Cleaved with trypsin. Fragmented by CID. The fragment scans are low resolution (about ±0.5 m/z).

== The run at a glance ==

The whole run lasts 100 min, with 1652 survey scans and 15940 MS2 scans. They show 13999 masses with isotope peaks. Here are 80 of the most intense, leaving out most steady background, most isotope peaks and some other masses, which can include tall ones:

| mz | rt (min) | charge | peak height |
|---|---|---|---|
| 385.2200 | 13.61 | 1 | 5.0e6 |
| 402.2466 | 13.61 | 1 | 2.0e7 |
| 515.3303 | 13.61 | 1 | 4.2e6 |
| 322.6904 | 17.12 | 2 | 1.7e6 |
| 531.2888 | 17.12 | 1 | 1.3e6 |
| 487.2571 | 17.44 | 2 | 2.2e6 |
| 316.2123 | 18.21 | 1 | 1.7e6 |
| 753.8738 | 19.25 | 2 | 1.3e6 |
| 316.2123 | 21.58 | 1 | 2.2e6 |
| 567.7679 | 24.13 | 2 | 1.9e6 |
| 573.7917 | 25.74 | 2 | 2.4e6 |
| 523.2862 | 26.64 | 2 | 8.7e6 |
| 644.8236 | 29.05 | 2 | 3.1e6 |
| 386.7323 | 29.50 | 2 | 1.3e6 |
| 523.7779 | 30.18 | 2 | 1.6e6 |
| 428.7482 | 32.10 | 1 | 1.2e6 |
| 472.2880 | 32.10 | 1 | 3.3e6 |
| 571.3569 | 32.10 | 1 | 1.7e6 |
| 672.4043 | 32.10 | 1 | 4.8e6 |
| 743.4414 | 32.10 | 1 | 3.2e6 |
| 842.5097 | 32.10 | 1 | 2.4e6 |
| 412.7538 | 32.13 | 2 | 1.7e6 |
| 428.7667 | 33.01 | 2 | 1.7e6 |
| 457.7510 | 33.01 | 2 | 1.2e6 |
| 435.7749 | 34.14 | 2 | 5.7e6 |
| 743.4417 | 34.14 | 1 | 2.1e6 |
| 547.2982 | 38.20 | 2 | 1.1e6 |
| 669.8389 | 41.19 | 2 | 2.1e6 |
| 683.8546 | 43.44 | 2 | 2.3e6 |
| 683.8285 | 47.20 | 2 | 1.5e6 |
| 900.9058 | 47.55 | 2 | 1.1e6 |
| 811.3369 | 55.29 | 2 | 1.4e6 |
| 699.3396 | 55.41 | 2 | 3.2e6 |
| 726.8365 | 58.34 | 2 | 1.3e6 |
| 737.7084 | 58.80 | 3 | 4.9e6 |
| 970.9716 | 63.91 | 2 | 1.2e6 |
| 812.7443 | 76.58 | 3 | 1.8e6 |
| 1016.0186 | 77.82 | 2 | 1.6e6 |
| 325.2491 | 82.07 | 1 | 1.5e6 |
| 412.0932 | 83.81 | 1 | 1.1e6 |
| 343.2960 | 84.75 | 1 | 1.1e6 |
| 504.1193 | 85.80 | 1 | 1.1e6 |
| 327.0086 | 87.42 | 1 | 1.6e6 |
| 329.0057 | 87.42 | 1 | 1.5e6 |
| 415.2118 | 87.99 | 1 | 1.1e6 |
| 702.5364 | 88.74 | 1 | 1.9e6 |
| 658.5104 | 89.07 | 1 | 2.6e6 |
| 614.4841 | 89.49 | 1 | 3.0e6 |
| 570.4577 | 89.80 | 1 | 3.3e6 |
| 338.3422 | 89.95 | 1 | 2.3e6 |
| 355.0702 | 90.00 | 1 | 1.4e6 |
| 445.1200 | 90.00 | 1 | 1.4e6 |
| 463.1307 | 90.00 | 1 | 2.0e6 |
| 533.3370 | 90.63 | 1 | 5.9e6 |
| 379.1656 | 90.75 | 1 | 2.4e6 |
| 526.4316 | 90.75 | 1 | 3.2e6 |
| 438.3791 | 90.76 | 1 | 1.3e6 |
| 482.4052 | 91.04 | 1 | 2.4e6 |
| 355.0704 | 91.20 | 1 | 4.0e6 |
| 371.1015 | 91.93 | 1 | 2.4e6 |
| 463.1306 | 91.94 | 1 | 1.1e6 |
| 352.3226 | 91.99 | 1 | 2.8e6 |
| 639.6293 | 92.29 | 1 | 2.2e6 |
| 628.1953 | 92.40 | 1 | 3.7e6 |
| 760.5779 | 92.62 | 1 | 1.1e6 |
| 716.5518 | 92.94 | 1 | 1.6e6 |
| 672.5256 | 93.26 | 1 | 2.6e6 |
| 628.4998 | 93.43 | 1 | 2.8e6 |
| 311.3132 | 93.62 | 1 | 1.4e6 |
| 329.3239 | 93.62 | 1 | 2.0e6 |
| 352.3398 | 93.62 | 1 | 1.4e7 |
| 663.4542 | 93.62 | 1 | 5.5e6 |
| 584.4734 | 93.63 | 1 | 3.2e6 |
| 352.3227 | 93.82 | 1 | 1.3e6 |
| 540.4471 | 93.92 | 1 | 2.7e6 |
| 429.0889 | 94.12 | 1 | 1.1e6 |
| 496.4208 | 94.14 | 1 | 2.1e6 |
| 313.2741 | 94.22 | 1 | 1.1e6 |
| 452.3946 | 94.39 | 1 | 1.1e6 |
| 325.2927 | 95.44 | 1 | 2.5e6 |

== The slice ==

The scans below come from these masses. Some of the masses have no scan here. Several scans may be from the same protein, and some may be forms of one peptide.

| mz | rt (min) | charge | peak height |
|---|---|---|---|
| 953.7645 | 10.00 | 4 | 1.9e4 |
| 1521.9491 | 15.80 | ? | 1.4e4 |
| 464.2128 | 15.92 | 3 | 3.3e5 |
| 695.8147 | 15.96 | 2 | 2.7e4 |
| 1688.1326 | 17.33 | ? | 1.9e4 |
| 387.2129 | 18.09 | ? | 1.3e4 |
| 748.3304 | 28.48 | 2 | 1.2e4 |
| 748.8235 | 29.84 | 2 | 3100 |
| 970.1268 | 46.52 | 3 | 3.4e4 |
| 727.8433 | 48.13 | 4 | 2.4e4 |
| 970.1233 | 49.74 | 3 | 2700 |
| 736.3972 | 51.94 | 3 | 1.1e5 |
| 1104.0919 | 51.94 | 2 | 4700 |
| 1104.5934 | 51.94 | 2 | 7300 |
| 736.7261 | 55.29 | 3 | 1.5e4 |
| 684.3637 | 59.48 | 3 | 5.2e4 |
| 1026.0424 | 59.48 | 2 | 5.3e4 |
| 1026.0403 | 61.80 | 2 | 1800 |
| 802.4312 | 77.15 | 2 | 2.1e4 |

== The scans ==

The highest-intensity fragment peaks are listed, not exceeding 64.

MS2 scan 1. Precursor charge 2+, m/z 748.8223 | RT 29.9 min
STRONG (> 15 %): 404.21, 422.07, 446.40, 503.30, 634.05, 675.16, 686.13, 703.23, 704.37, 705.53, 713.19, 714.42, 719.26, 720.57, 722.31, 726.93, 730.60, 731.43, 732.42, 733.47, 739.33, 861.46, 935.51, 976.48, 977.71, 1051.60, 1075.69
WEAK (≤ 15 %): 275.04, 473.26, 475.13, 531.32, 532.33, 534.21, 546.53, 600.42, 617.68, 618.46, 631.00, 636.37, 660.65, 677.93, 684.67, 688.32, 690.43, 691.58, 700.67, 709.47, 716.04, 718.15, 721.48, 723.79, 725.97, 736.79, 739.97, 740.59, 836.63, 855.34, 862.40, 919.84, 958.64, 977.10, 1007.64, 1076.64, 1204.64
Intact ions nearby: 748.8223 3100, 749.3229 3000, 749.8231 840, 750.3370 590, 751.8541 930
Marked peaks: 275.04 is b2-18; 404.21 is b3-18; 422.07 is b3; 446.40 is y4; 503.30 is b4-18; 636.37 is b5; 684.67 is y12^2; 732.42 is y7; 733.47 is y7 isotope; 739.97 is p-18^2; 861.46 is y8; 976.48 is y9; 1051.60 is b9; 1075.69 is y10; 1076.64 is y10 isotope; 1204.64 is y11
Best candidate: EYEVDEN[Deamidated]GNPTTK
Estimated confidence: good
Other contenders: EYEVDENGN[Deamidated]PTTK (speculative)
Source protein: Listeria/Bacterioides repeat-containing protein (SAMN02745229_03511, A0A1M6DFM6, Butyrivibrio fibrisolvens)

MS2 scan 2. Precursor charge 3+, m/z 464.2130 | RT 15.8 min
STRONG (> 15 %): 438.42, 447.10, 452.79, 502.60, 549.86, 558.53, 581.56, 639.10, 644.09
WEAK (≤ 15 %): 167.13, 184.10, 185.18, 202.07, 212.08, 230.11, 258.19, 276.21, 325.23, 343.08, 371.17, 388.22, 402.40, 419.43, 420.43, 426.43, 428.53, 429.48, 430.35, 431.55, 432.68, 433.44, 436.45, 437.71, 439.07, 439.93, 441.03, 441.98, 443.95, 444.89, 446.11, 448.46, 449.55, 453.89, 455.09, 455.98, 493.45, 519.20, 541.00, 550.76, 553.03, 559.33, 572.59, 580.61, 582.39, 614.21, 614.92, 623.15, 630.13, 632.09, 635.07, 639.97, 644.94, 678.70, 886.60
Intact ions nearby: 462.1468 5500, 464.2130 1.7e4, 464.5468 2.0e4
Marked peaks: 202.07 is a2; 230.11 is b2; 258.19 is y2-18; 276.21 is y2; 437.71 is y7^2; 493.45 is y8-18^2; 502.60 is y8^2; 553.03 is y9^2; 558.53 is b10^2; 572.59 is y10-18^2 or y10-17^2; 581.56 is y10^2; 639.10 is y11^2
Best candidate: NDGTEAFHKDEK
Estimated confidence: firm
Other contenders: n/a
Source protein: Listeria/Bacterioides repeat-containing protein (SAMN02745229_03511, A0A1M6DFM6, Butyrivibrio fibrisolvens)

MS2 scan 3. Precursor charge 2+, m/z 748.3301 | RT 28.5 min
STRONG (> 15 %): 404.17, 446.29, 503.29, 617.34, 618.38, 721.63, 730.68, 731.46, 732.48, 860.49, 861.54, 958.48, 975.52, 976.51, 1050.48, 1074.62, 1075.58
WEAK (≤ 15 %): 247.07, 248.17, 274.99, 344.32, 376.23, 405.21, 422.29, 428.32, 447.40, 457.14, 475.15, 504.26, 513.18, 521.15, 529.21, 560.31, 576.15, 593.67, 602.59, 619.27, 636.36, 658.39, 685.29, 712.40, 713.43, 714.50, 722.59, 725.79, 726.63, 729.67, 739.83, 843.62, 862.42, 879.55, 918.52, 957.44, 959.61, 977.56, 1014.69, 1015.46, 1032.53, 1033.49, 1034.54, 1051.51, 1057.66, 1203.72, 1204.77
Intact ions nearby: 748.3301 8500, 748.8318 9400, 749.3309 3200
Compared with scan 1, this peptide measures about 0.98 Da lighter. Recurring here: that scan's b3, b5 and y4.
Marked peaks: 404.17 is b3-18; 422.29 is b3; 428.32 is y4-18; 446.29 is y4; 447.40 is y4 isotope; 503.29 is b4-18; 521.15 is b4; 560.31 is y5; 602.59 is y11^2; 617.34 is y6; 636.36 is b5; 714.50 is y7-17; 731.46 is y7; 732.48 is y7 isotope; 860.49 is y8; 861.54 is y8 isotope; 879.55 is b7; 918.52 is b8-18; 957.44 is y9-18; 958.48 is y9-17; 959.61 is y9-17 isotope; 975.52 is y9; 976.51 is y9 isotope; 1032.53 is b9-18; 1033.49 is b9-17; 1034.54 is b9-17 isotope; 1050.48 is b9; 1051.51 is b9 isotope; 1057.66 is y10-17; 1074.62 is y10; 1075.58 is y10 isotope; 1203.72 is y11; 1204.77 is y11 isotope
Best candidate: EYEVDENGNPTTK
Estimated confidence: firm
Other contenders: n/a
Source protein: Listeria/Bacterioides repeat-containing protein (SAMN02745229_03511, A0A1M6DFM6, Butyrivibrio fibrisolvens)

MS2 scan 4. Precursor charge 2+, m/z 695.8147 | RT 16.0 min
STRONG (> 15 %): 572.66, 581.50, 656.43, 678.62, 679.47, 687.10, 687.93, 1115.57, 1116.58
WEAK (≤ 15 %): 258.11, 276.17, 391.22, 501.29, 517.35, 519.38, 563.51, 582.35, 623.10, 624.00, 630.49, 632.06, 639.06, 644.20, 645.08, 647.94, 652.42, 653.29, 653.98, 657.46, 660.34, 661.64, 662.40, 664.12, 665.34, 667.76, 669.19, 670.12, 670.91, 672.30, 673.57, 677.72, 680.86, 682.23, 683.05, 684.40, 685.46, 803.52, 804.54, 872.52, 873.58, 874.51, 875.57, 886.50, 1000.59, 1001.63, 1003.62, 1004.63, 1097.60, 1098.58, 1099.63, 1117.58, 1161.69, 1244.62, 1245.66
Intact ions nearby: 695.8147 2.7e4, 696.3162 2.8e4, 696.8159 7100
Same neutral mass as scan 2, in a different charge state and at about the same time. Shared peaks include scan 2's y2, y10^2 and y11^2.
Marked peaks: 276.17 is y2; 391.22 is y3; 517.35 is b5; 519.38 is y4; 581.50 is y10^2; 623.10 is b11^2; 639.06 is y11^2; 656.43 is y5; 657.46 is y5 isotope; 687.10 is p-18^2; 803.52 is y6; 804.54 is y6 isotope; 872.52 is b8; 873.58 is b8 isotope; 874.51 is y7; 875.57 is y7 isotope; 1000.59 is b9; 1001.63 is b9 isotope; 1003.62 is y8; 1004.63 is y8 isotope; 1097.60 is b10-18; 1098.58 is b10-17; 1099.63 is b10-17 isotope; 1115.57 is b10; 1116.58 is b10 isotope; 1161.69 is y10; 1244.62 is b11; 1245.66 is b11 isotope
Best candidate: NDGTEAFHKDEK
Estimated confidence: firm
Other contenders: n/a
Source protein: Listeria/Bacterioides repeat-containing protein (SAMN02745229_03511, A0A1M6DFM6, Butyrivibrio fibrisolvens)

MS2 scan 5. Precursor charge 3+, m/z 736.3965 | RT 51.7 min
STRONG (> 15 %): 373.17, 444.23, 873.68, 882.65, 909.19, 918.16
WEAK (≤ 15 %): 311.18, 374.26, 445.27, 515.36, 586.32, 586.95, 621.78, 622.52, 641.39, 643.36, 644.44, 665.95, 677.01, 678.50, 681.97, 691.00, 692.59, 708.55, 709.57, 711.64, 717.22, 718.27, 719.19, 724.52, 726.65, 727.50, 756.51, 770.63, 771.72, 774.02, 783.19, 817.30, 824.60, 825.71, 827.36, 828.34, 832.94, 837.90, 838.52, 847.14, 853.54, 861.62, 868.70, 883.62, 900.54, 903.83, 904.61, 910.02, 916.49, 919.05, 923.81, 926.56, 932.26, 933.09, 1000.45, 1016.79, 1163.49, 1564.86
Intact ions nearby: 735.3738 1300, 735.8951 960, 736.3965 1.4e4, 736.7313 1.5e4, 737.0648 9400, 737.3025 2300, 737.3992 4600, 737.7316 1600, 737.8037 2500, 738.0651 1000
Marked peaks: 373.17 is y3; 374.26 is y3 isotope; 444.23 is y4; 445.27 is y4 isotope; 515.36 is y5; 641.39 is b12^2; 643.36 is y6; 644.44 is y6 isotope; 681.97 is b13-18^2; 691.00 is b13^2; 692.59 is y13^2; 726.65 is b14^2; 756.51 is y7; 774.02 is b15-18^2; 783.19 is b15^2; 824.60 is b8; 825.71 is b8 isotope; 827.36 is y8; 828.34 is y8 isotope; 837.90 is b16-18^2; 847.14 is b16^2; 873.68 is b17-18^2; 882.65 is b17^2; 909.19 is b18-18^2; 918.16 is b18^2; 1564.86 is b15
Best candidate: RADGTPLIVNDEVAIQAAPTR
Estimated confidence: firm
Other contenders: n/a
Source protein: Listeria/Bacterioides repeat-containing protein (SAMN02745229_03511, A0A1M6DFM6, Butyrivibrio fibrisolvens)

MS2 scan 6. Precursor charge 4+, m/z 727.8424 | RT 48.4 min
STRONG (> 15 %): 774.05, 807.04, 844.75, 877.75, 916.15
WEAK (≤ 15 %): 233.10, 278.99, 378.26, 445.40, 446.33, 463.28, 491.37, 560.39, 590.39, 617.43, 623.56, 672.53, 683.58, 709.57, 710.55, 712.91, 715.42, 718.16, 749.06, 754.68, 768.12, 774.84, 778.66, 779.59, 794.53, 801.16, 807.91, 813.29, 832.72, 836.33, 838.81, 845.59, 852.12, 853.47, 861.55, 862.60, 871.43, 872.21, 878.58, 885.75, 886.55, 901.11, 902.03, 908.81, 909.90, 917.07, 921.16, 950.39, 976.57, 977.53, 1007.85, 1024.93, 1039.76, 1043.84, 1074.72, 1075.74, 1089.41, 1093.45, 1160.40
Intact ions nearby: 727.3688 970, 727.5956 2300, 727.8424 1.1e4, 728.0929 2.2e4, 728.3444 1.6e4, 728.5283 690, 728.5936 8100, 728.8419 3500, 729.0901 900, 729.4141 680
Marked peaks: 378.26 is b3; 446.33 is y4; 491.37 is b4; 590.39 is b5; 617.43 is y6; 774.05 is y21^3; 807.04 is y22^3; 838.81 is y23-18^3 or y23-17^3; 844.75 is y23^3; 877.75 is y24^3; 916.15 is y25^3; 921.16 is y16^2; 976.57 is y9; 977.53 is y9 isotope
Best candidate: YDVLVGNAHVTDKEYEVDEN[Deamidated]GNPTTK
Estimated confidence: fair
Other contenders: n/a
Source protein: Listeria/Bacterioides repeat-containing protein (SAMN02745229_03511, A0A1M6DFM6, Butyrivibrio fibrisolvens), if the peptide is right

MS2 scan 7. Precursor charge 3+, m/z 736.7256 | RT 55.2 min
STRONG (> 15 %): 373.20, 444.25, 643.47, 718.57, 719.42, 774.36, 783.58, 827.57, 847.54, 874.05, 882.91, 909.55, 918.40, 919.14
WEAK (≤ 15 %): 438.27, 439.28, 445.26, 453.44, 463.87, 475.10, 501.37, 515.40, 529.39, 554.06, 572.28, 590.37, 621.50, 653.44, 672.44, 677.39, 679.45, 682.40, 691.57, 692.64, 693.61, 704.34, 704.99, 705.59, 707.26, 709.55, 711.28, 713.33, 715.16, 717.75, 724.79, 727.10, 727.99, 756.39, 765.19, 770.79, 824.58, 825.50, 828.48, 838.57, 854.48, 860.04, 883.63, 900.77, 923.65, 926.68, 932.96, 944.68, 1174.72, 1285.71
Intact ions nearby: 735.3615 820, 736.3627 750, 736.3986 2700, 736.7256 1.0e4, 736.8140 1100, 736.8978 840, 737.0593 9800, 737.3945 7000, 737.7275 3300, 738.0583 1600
Relative to scan 5, the neutral mass is about 0.99 Da heavier. The peaks in common include scan 5's b17^2, b18^2, y3, y4, y5, y6, y7 and y8.
Marked peaks: 373.20 is y3; 444.25 is y4; 445.26 is y4 isotope; 463.87 is y9^2; 501.37 is b5; 515.40 is y5; 643.47 is y6; 682.40 is b13-18^2; 691.57 is b13^2; 727.10 is b14^2; 756.39 is y7; 783.58 is b15^2; 824.58 is b8; 825.50 is b8 isotope; 827.57 is y8; 828.48 is y8 isotope; 847.54 is b16^2; 854.48 is y16^2; 874.05 is b17-18^2; 882.91 is b17^2; 909.55 is b18-18^2 or y9-17; 918.40 is b18^2; 923.65 is b9; 926.68 is y9; 1285.71 is y12
Best candidate: RADGTPLIVN[Deamidated]DEVAIQAAPTR
Estimated confidence: good
Other contenders: n/a
Source protein: Listeria/Bacterioides repeat-containing protein (SAMN02745229_03511, A0A1M6DFM6, Butyrivibrio fibrisolvens)

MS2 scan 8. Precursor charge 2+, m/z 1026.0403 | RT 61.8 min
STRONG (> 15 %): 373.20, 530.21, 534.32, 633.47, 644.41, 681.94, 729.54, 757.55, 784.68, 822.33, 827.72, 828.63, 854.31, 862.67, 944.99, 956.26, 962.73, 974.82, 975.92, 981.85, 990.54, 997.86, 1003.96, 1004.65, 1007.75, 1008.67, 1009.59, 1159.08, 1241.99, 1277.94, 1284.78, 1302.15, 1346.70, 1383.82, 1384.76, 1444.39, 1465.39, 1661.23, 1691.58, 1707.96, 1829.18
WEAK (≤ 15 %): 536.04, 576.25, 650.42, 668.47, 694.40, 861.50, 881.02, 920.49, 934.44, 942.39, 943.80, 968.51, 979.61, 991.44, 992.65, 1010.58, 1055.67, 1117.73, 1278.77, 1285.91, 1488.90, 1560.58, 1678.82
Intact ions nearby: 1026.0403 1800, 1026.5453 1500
Relative to scan 5, this peptide measures about 156.10 Da lighter. The peaks in common include scan 5's y3 and y8. Shifted by that mass: scan 5's b8 to 668.47 (b7 here).
Marked peaks: 373.20 is y3; 650.42 is b7-18; 668.47 is b7; 827.72 is y8; 854.31 is y16^2; 968.51 is a10; 979.61 is b10-17; 990.54 is y19^2; 1055.67 is y10; 1284.78 is y12; 1285.91 is y12 isotope; 1383.82 is y13; 1384.76 is y13 isotope; 1678.82 is b17
Best candidate: ADGTPLIVNDEVAIQAAPTR
Estimated confidence: good
Other contenders: n/a
Source protein: Listeria/Bacterioides repeat-containing protein (SAMN02745229_03511, A0A1M6DFM6, Butyrivibrio fibrisolvens)

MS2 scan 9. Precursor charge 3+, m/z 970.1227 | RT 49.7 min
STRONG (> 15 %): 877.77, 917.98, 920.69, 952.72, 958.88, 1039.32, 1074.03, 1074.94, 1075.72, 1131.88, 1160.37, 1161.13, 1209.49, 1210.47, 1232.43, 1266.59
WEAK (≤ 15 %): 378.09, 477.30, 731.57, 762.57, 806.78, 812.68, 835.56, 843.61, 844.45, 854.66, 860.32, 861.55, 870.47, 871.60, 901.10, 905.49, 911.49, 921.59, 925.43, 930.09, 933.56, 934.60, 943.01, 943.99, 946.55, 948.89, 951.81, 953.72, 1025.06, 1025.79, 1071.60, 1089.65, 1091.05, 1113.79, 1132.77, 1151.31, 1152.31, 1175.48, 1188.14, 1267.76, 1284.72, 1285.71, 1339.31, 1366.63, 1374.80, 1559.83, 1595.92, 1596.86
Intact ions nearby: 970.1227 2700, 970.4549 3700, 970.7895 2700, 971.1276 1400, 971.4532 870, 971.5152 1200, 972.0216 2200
Marked peaks: 378.09 is b3; 806.78 is y22^3; 812.68 is y14^2; 844.45 is b15-18^2 or y23^3; 860.32 is y8; 877.77 is y24^3; 911.49 is y16-18^2; 917.98 is b16^2; 920.69 is y16^2; 958.88 is b17-17^2 or b17-18^2; 1025.06 is b18^2; 1074.03 is y19^2; 1089.65 is b19^2; 1131.88 is y20^2; 1160.37 is y21^2; 1209.49 is y22^2; 1232.43 is b22^2; 1266.59 is y23^2; 1366.63 is y12
Best candidate: YDVLVGN[Deamidated]AHVTDKEYEVDENGNPTTK
Estimated confidence: good
Other contenders: n/a
Source protein: Listeria/Bacterioides repeat-containing protein (SAMN02745229_03511, A0A1M6DFM6, Butyrivibrio fibrisolvens)

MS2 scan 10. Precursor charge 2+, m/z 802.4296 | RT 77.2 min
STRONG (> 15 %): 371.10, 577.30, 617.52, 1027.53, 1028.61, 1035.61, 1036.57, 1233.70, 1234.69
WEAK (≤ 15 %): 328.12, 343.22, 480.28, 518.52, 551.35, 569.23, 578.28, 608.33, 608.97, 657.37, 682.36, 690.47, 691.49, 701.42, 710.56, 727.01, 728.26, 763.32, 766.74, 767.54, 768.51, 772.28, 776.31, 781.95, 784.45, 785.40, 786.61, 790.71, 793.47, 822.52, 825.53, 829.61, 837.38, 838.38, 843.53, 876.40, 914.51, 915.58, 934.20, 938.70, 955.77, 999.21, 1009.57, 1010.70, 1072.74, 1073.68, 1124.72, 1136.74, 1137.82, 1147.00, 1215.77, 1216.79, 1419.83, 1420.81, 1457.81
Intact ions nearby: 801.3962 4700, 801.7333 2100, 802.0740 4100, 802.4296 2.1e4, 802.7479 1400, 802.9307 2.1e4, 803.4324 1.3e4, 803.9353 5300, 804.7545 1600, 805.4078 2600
Marked peaks: 343.22 is a4; 371.10 is b4; 480.28 is y3; 518.52 is y8^2; 551.35 is b6-18; 569.23 is b6; 577.30 is y4; 578.28 is y4 isotope; 617.52 is y10^2; 690.47 is y5; 691.49 is y5 isotope; 701.42 is y12-18^2; 710.56 is y12^2; 793.47 is p-18^2; 837.38 is y6; 838.38 is y6 isotope; 914.51 is b9; 915.58 is b9 isotope; 1009.57 is b10-18; 1010.70 is b10-18 isotope; 1027.53 is b10; 1028.61 is b10 isotope; 1035.61 is y8; 1036.57 is y8 isotope; 1124.72 is b11; 1136.74 is y9; 1137.82 is y9 isotope; 1215.77 is y10-18; 1216.79 is y10-18 isotope; 1233.70 is y10; 1234.69 is y10 isotope; 1419.83 is y12; 1420.81 is y12 isotope; 1457.81 is b13
Best candidate: ALGEPTPTFIPWFK
Estimated confidence: firm
Other contenders: n/a
Source protein: Listeria/Bacterioides repeat-containing protein (SAMN02745229_03511, A0A1M6DFM6, Butyrivibrio fibrisolvens)

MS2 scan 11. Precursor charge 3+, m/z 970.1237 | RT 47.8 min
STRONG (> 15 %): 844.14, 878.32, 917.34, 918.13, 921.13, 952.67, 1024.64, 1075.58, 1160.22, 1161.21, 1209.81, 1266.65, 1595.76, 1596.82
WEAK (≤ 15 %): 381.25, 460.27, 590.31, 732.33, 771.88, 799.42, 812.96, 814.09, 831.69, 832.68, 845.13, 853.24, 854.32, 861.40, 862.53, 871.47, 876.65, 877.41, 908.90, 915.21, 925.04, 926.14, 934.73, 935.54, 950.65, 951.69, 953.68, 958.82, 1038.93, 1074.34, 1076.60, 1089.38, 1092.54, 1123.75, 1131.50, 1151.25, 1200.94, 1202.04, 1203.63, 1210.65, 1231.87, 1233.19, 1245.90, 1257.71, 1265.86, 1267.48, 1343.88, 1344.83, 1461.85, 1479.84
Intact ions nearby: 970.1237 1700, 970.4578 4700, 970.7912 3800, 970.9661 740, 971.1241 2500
Same precursor as scan 9, but 2 min earlier. A modification may sit on another residue here, which would move the fragments between the two sites. The peaks in common include that scan's b18^2, b19^2, y14^2, y16^2, y19^2, y20^2, y21^2 and y22^2.
Marked peaks: 381.25 is b7^2; 590.31 is b5; 732.33 is y7; 812.96 is y14^2; 853.24 is b15^2; 861.40 is y8; 917.34 is b16^2; 921.13 is y16^2; 1024.64 is b18^2; 1038.93 is y18^2; 1074.34 is y19^2; 1075.58 is y10; 1076.60 is y10 isotope; 1089.38 is b19^2; 1131.50 is y20^2; 1151.25 is y21-18^2; 1160.22 is y21^2; 1209.81 is y22^2; 1231.87 is b22^2
Best candidate: YDVLVGNAHVTDKEYEVDEN[Deamidated]GNPTTK
Estimated confidence: tentative
Other contenders: YDVLVGNAHVTDKEYEVDENGN[Deamidated]PTTK (speculative)
Source protein: Listeria/Bacterioides repeat-containing protein (SAMN02745229_03511, A0A1M6DFM6, Butyrivibrio fibrisolvens)

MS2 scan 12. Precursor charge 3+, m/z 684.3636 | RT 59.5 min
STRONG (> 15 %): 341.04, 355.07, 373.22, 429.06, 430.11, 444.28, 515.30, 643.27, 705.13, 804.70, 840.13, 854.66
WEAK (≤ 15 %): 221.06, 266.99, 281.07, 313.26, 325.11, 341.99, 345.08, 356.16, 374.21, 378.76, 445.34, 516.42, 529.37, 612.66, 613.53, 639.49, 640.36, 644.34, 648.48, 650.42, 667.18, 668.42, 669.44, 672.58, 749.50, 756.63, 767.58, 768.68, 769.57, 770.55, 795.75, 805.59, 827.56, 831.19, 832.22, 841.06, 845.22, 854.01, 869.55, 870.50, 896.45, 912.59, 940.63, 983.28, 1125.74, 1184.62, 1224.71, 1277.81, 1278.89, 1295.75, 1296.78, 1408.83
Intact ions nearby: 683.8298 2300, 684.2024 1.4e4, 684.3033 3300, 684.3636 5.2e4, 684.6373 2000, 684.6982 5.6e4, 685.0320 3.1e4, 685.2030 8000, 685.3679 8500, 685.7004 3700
Same neutral mass as scan 8, at another charge, but 2 min earlier. The peaks in common include that scan's b7, y3, y8 and y16^2.
Marked peaks: 345.08 is b4; 373.22 is y3; 374.21 is y3 isotope; 378.76 is y7^2; 444.28 is y4; 445.34 is y4 isotope; 515.30 is y5; 516.42 is y5 isotope; 639.49 is b13-18^2; 643.27 is y6 or y12^2; 648.48 is b13^2; 650.42 is b7-18; 668.42 is b7; 669.44 is b7 isotope; 705.13 is b14^2; 767.58 is b8; 768.68 is b15^2; 804.70 is b16^2; 827.56 is y8; 840.13 is b17^2; 854.01 is y16^2; 1224.71 is b12; 1295.75 is b13; 1296.78 is b13 isotope; 1408.83 is b14
Best candidate: ADGTPLIVNDEVAIQAAPTR
Estimated confidence: firm
Other contenders: n/a
Source protein: Listeria/Bacterioides repeat-containing protein (SAMN02745229_03511, A0A1M6DFM6, Butyrivibrio fibrisolvens)

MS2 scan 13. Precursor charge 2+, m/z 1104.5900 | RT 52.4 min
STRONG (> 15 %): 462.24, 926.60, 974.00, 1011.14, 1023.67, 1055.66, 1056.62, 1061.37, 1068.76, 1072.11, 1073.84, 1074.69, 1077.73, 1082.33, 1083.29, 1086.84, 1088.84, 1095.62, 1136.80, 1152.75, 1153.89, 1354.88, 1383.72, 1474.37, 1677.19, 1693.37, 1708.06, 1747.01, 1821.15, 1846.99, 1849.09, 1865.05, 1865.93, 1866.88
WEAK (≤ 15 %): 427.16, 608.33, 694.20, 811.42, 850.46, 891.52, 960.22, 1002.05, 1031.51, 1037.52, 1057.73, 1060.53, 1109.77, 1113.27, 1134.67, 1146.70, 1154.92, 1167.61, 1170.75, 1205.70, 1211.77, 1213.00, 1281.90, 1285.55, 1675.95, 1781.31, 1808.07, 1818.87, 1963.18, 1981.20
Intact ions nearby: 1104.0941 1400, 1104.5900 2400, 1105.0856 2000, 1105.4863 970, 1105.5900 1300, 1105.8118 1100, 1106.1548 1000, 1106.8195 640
Marked peaks: 926.60 is y9; 1037.52 is b10; 1055.66 is y10; 1134.67 is b11-18; 1152.75 is b11; 1153.89 is b11 isotope; 1170.75 is y11; 1281.90 is b12; 1383.72 is y13; 1675.95 is b16-17; 1747.01 is b17-17; 1808.07 is y17; 1846.99 is y18-18; 1865.05 is y18; 1865.93 is y18 isotope; 1963.18 is y19-17
Best candidate: RADGTPLIVNDEVAIQAAPTR at M+1
Estimated confidence: fair
Other contenders: n/a
Source protein: Listeria/Bacterioides repeat-containing protein (SAMN02745229_03511, A0A1M6DFM6, Butyrivibrio fibrisolvens), if the peptide is right

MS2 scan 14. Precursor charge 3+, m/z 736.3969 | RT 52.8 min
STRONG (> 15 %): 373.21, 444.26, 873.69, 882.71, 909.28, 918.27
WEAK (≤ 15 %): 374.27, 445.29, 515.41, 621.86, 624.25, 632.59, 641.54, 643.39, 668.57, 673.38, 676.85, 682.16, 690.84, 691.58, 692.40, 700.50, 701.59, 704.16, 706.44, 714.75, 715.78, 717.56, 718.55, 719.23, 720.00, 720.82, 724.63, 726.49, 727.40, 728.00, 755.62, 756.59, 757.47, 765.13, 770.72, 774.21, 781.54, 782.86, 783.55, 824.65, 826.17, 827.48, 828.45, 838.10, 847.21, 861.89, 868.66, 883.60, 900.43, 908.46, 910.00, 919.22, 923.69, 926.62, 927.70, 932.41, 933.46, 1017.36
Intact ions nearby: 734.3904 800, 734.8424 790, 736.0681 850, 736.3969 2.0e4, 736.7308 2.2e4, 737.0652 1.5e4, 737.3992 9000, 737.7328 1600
Same precursor as scan 5. Shared peaks include that scan's b17^2, b18^2, y3, y4, y5, y6, y7 and y8.
Marked peaks: 373.21 is y3; 374.27 is y3 isotope; 444.26 is y4; 445.29 is y4 isotope; 515.41 is y5; 643.39 is y6; 690.84 is b13^2; 717.56 is b14-18^2; 726.49 is b14^2; 756.59 is y7; 757.47 is y7 isotope; 827.48 is y8; 828.45 is y8 isotope; 847.21 is b16^2; 873.69 is b17-18^2; 882.71 is b17^2; 909.28 is b18-18^2; 918.27 is b18^2; 923.69 is b9; 926.62 is y9; 927.70 is y9 isotope
Best candidate: RADGTPLIVNDEVAIQAAPTR
Estimated confidence: firm
Other contenders: n/a
Source protein: Listeria/Bacterioides repeat-containing protein (SAMN02745229_03511, A0A1M6DFM6, Butyrivibrio fibrisolvens)

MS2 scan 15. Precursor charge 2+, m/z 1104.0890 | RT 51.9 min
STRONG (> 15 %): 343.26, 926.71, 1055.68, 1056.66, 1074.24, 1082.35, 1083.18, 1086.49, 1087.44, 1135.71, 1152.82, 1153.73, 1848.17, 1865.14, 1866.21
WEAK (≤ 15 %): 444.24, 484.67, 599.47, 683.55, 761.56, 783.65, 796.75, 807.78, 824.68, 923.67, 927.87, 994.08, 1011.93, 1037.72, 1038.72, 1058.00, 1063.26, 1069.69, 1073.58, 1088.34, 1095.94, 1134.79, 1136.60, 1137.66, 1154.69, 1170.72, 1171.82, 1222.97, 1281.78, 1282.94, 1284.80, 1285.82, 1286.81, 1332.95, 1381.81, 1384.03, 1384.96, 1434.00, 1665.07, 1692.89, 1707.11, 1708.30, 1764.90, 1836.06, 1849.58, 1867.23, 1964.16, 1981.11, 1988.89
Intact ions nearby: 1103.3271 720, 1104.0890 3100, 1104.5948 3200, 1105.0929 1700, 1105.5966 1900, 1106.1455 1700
The same neutral mass as scan 14, at another charge. Recurring here: that scan's b9, y4 and y9.
Marked peaks: 343.26 is b3; 444.24 is y4; 683.55 is a7; 824.68 is b8; 923.67 is b9; 926.71 is y9; 927.87 is y9 isotope; 1037.72 is b10; 1055.68 is y10; 1056.66 is y10 isotope; 1134.79 is b11-18; 1135.71 is b11-17; 1136.60 is b11-17 isotope; 1152.82 is b11; 1153.73 is b11 isotope; 1170.72 is y11; 1281.78 is b12; 1282.94 is b12 isotope; 1284.80 is y12; 1434.00 is b14-18; 1665.07 is a16; 1692.89 is b16; 1707.11 is y16; 1708.30 is y16 isotope; 1848.17 is y18-17; 1865.14 is y18; 1866.21 is y18 isotope
Best candidate: RADGTPLIVNDEVAIQAAPTR
Estimated confidence: good
Other contenders: n/a
Source protein: Listeria/Bacterioides repeat-containing protein (SAMN02745229_03511, A0A1M6DFM6, Butyrivibrio fibrisolvens)

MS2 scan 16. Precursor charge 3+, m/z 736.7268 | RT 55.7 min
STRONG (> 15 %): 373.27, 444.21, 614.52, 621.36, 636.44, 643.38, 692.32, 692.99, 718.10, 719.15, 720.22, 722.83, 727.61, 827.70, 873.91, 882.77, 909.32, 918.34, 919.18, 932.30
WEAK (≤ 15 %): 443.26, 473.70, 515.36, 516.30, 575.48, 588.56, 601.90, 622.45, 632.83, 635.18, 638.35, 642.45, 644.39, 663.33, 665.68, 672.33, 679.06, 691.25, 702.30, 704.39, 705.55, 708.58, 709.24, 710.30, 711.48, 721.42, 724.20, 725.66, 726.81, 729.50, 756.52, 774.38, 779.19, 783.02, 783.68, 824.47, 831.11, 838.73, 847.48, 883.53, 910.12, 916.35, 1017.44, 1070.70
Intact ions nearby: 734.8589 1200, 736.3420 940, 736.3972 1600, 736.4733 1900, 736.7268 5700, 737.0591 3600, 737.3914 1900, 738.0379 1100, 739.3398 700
The same precursor as scan 7 and at about the same time. Shared peaks include scan 7's b16^2, b17^2, b18^2, y3, y4, y5, y6 and y7.
Marked peaks: 373.27 is y3; 444.21 is y4; 515.36 is y5; 632.83 is b12-18^2; 643.38 is y6; 644.39 is y6 isotope; 692.99 is y13^2; 718.10 is b14-18^2; 756.52 is y7; 783.68 is b15^2; 824.47 is b8; 847.48 is b16^2; 873.91 is b17-18^2; 882.77 is b17^2; 918.34 is b18^2
Best candidate: RADGTPLIVN[Deamidated]DEVAIQAAPTR
Estimated confidence: fair
Other contenders: n/a
Source protein: Listeria/Bacterioides repeat-containing protein (SAMN02745229_03511, A0A1M6DFM6, Butyrivibrio fibrisolvens), if the peptide is right

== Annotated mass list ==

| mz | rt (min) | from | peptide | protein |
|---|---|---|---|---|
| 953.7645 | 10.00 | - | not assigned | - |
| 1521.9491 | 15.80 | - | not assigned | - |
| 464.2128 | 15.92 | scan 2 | NDGTEAFHKDEK | Listeria/Bacterioides repeat-containing protein (A0A1M6DFM6) |
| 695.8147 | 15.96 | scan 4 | NDGTEAFHKDEK | Listeria/Bacterioides repeat-containing protein (A0A1M6DFM6) |
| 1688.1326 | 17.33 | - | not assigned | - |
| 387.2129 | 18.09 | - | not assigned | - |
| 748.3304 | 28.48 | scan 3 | EYEVDENGNPTTK | Listeria/Bacterioides repeat-containing protein (A0A1M6DFM6) |
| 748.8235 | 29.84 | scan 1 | EYEVDEN[Deamidated]GNPTTK (site uncertain) | Listeria/Bacterioides repeat-containing protein (A0A1M6DFM6) |
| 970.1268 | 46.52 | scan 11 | YDVLVGNAHVTDKEYEVDEN[Deamidated]GNPTTK (site uncertain) | Listeria/Bacterioides repeat-containing protein (A0A1M6DFM6) |
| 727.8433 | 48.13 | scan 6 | YDVLVGNAHVTDKEYEVDEN[Deamidated]GNPTTK (uncertain) | Listeria/Bacterioides repeat-containing protein (A0A1M6DFM6), if the peptide is right |
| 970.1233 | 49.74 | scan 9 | YDVLVGN[Deamidated]AHVTDKEYEVDENGNPTTK | Listeria/Bacterioides repeat-containing protein (A0A1M6DFM6) |
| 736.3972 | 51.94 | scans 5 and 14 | RADGTPLIVNDEVAIQAAPTR | Listeria/Bacterioides repeat-containing protein (A0A1M6DFM6) |
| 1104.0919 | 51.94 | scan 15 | RADGTPLIVNDEVAIQAAPTR | Listeria/Bacterioides repeat-containing protein (A0A1M6DFM6) |
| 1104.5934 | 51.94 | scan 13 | RADGTPLIVNDEVAIQAAPTR at M+1 (uncertain) | Listeria/Bacterioides repeat-containing protein (A0A1M6DFM6), if the peptide is right |
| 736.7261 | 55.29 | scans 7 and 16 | RADGTPLIVN[Deamidated]DEVAIQAAPTR | Listeria/Bacterioides repeat-containing protein (A0A1M6DFM6) |
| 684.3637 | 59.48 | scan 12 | ADGTPLIVNDEVAIQAAPTR | Listeria/Bacterioides repeat-containing protein (A0A1M6DFM6) |
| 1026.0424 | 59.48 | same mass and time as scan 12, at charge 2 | ADGTPLIVNDEVAIQAAPTR | Listeria/Bacterioides repeat-containing protein (A0A1M6DFM6) |
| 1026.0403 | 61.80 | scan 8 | ADGTPLIVNDEVAIQAAPTR | Listeria/Bacterioides repeat-containing protein (A0A1M6DFM6) |
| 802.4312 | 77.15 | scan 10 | ALGEPTPTFIPWFK | Listeria/Bacterioides repeat-containing protein (A0A1M6DFM6) |

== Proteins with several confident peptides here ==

- Scans 1, 2, 3, 4, 5, 7, 8, 9, 10, 11, 12, 14 and 15: 6 peptides of Listeria/Bacterioides repeat-containing protein (SAMN02745229_03511, A0A1M6DFM6, Butyrivibrio fibrisolvens). These scans cover residues 1391-1416 and 1432-1478 of its 1639 residues. Scans 6, 13 and 16 may belong here too.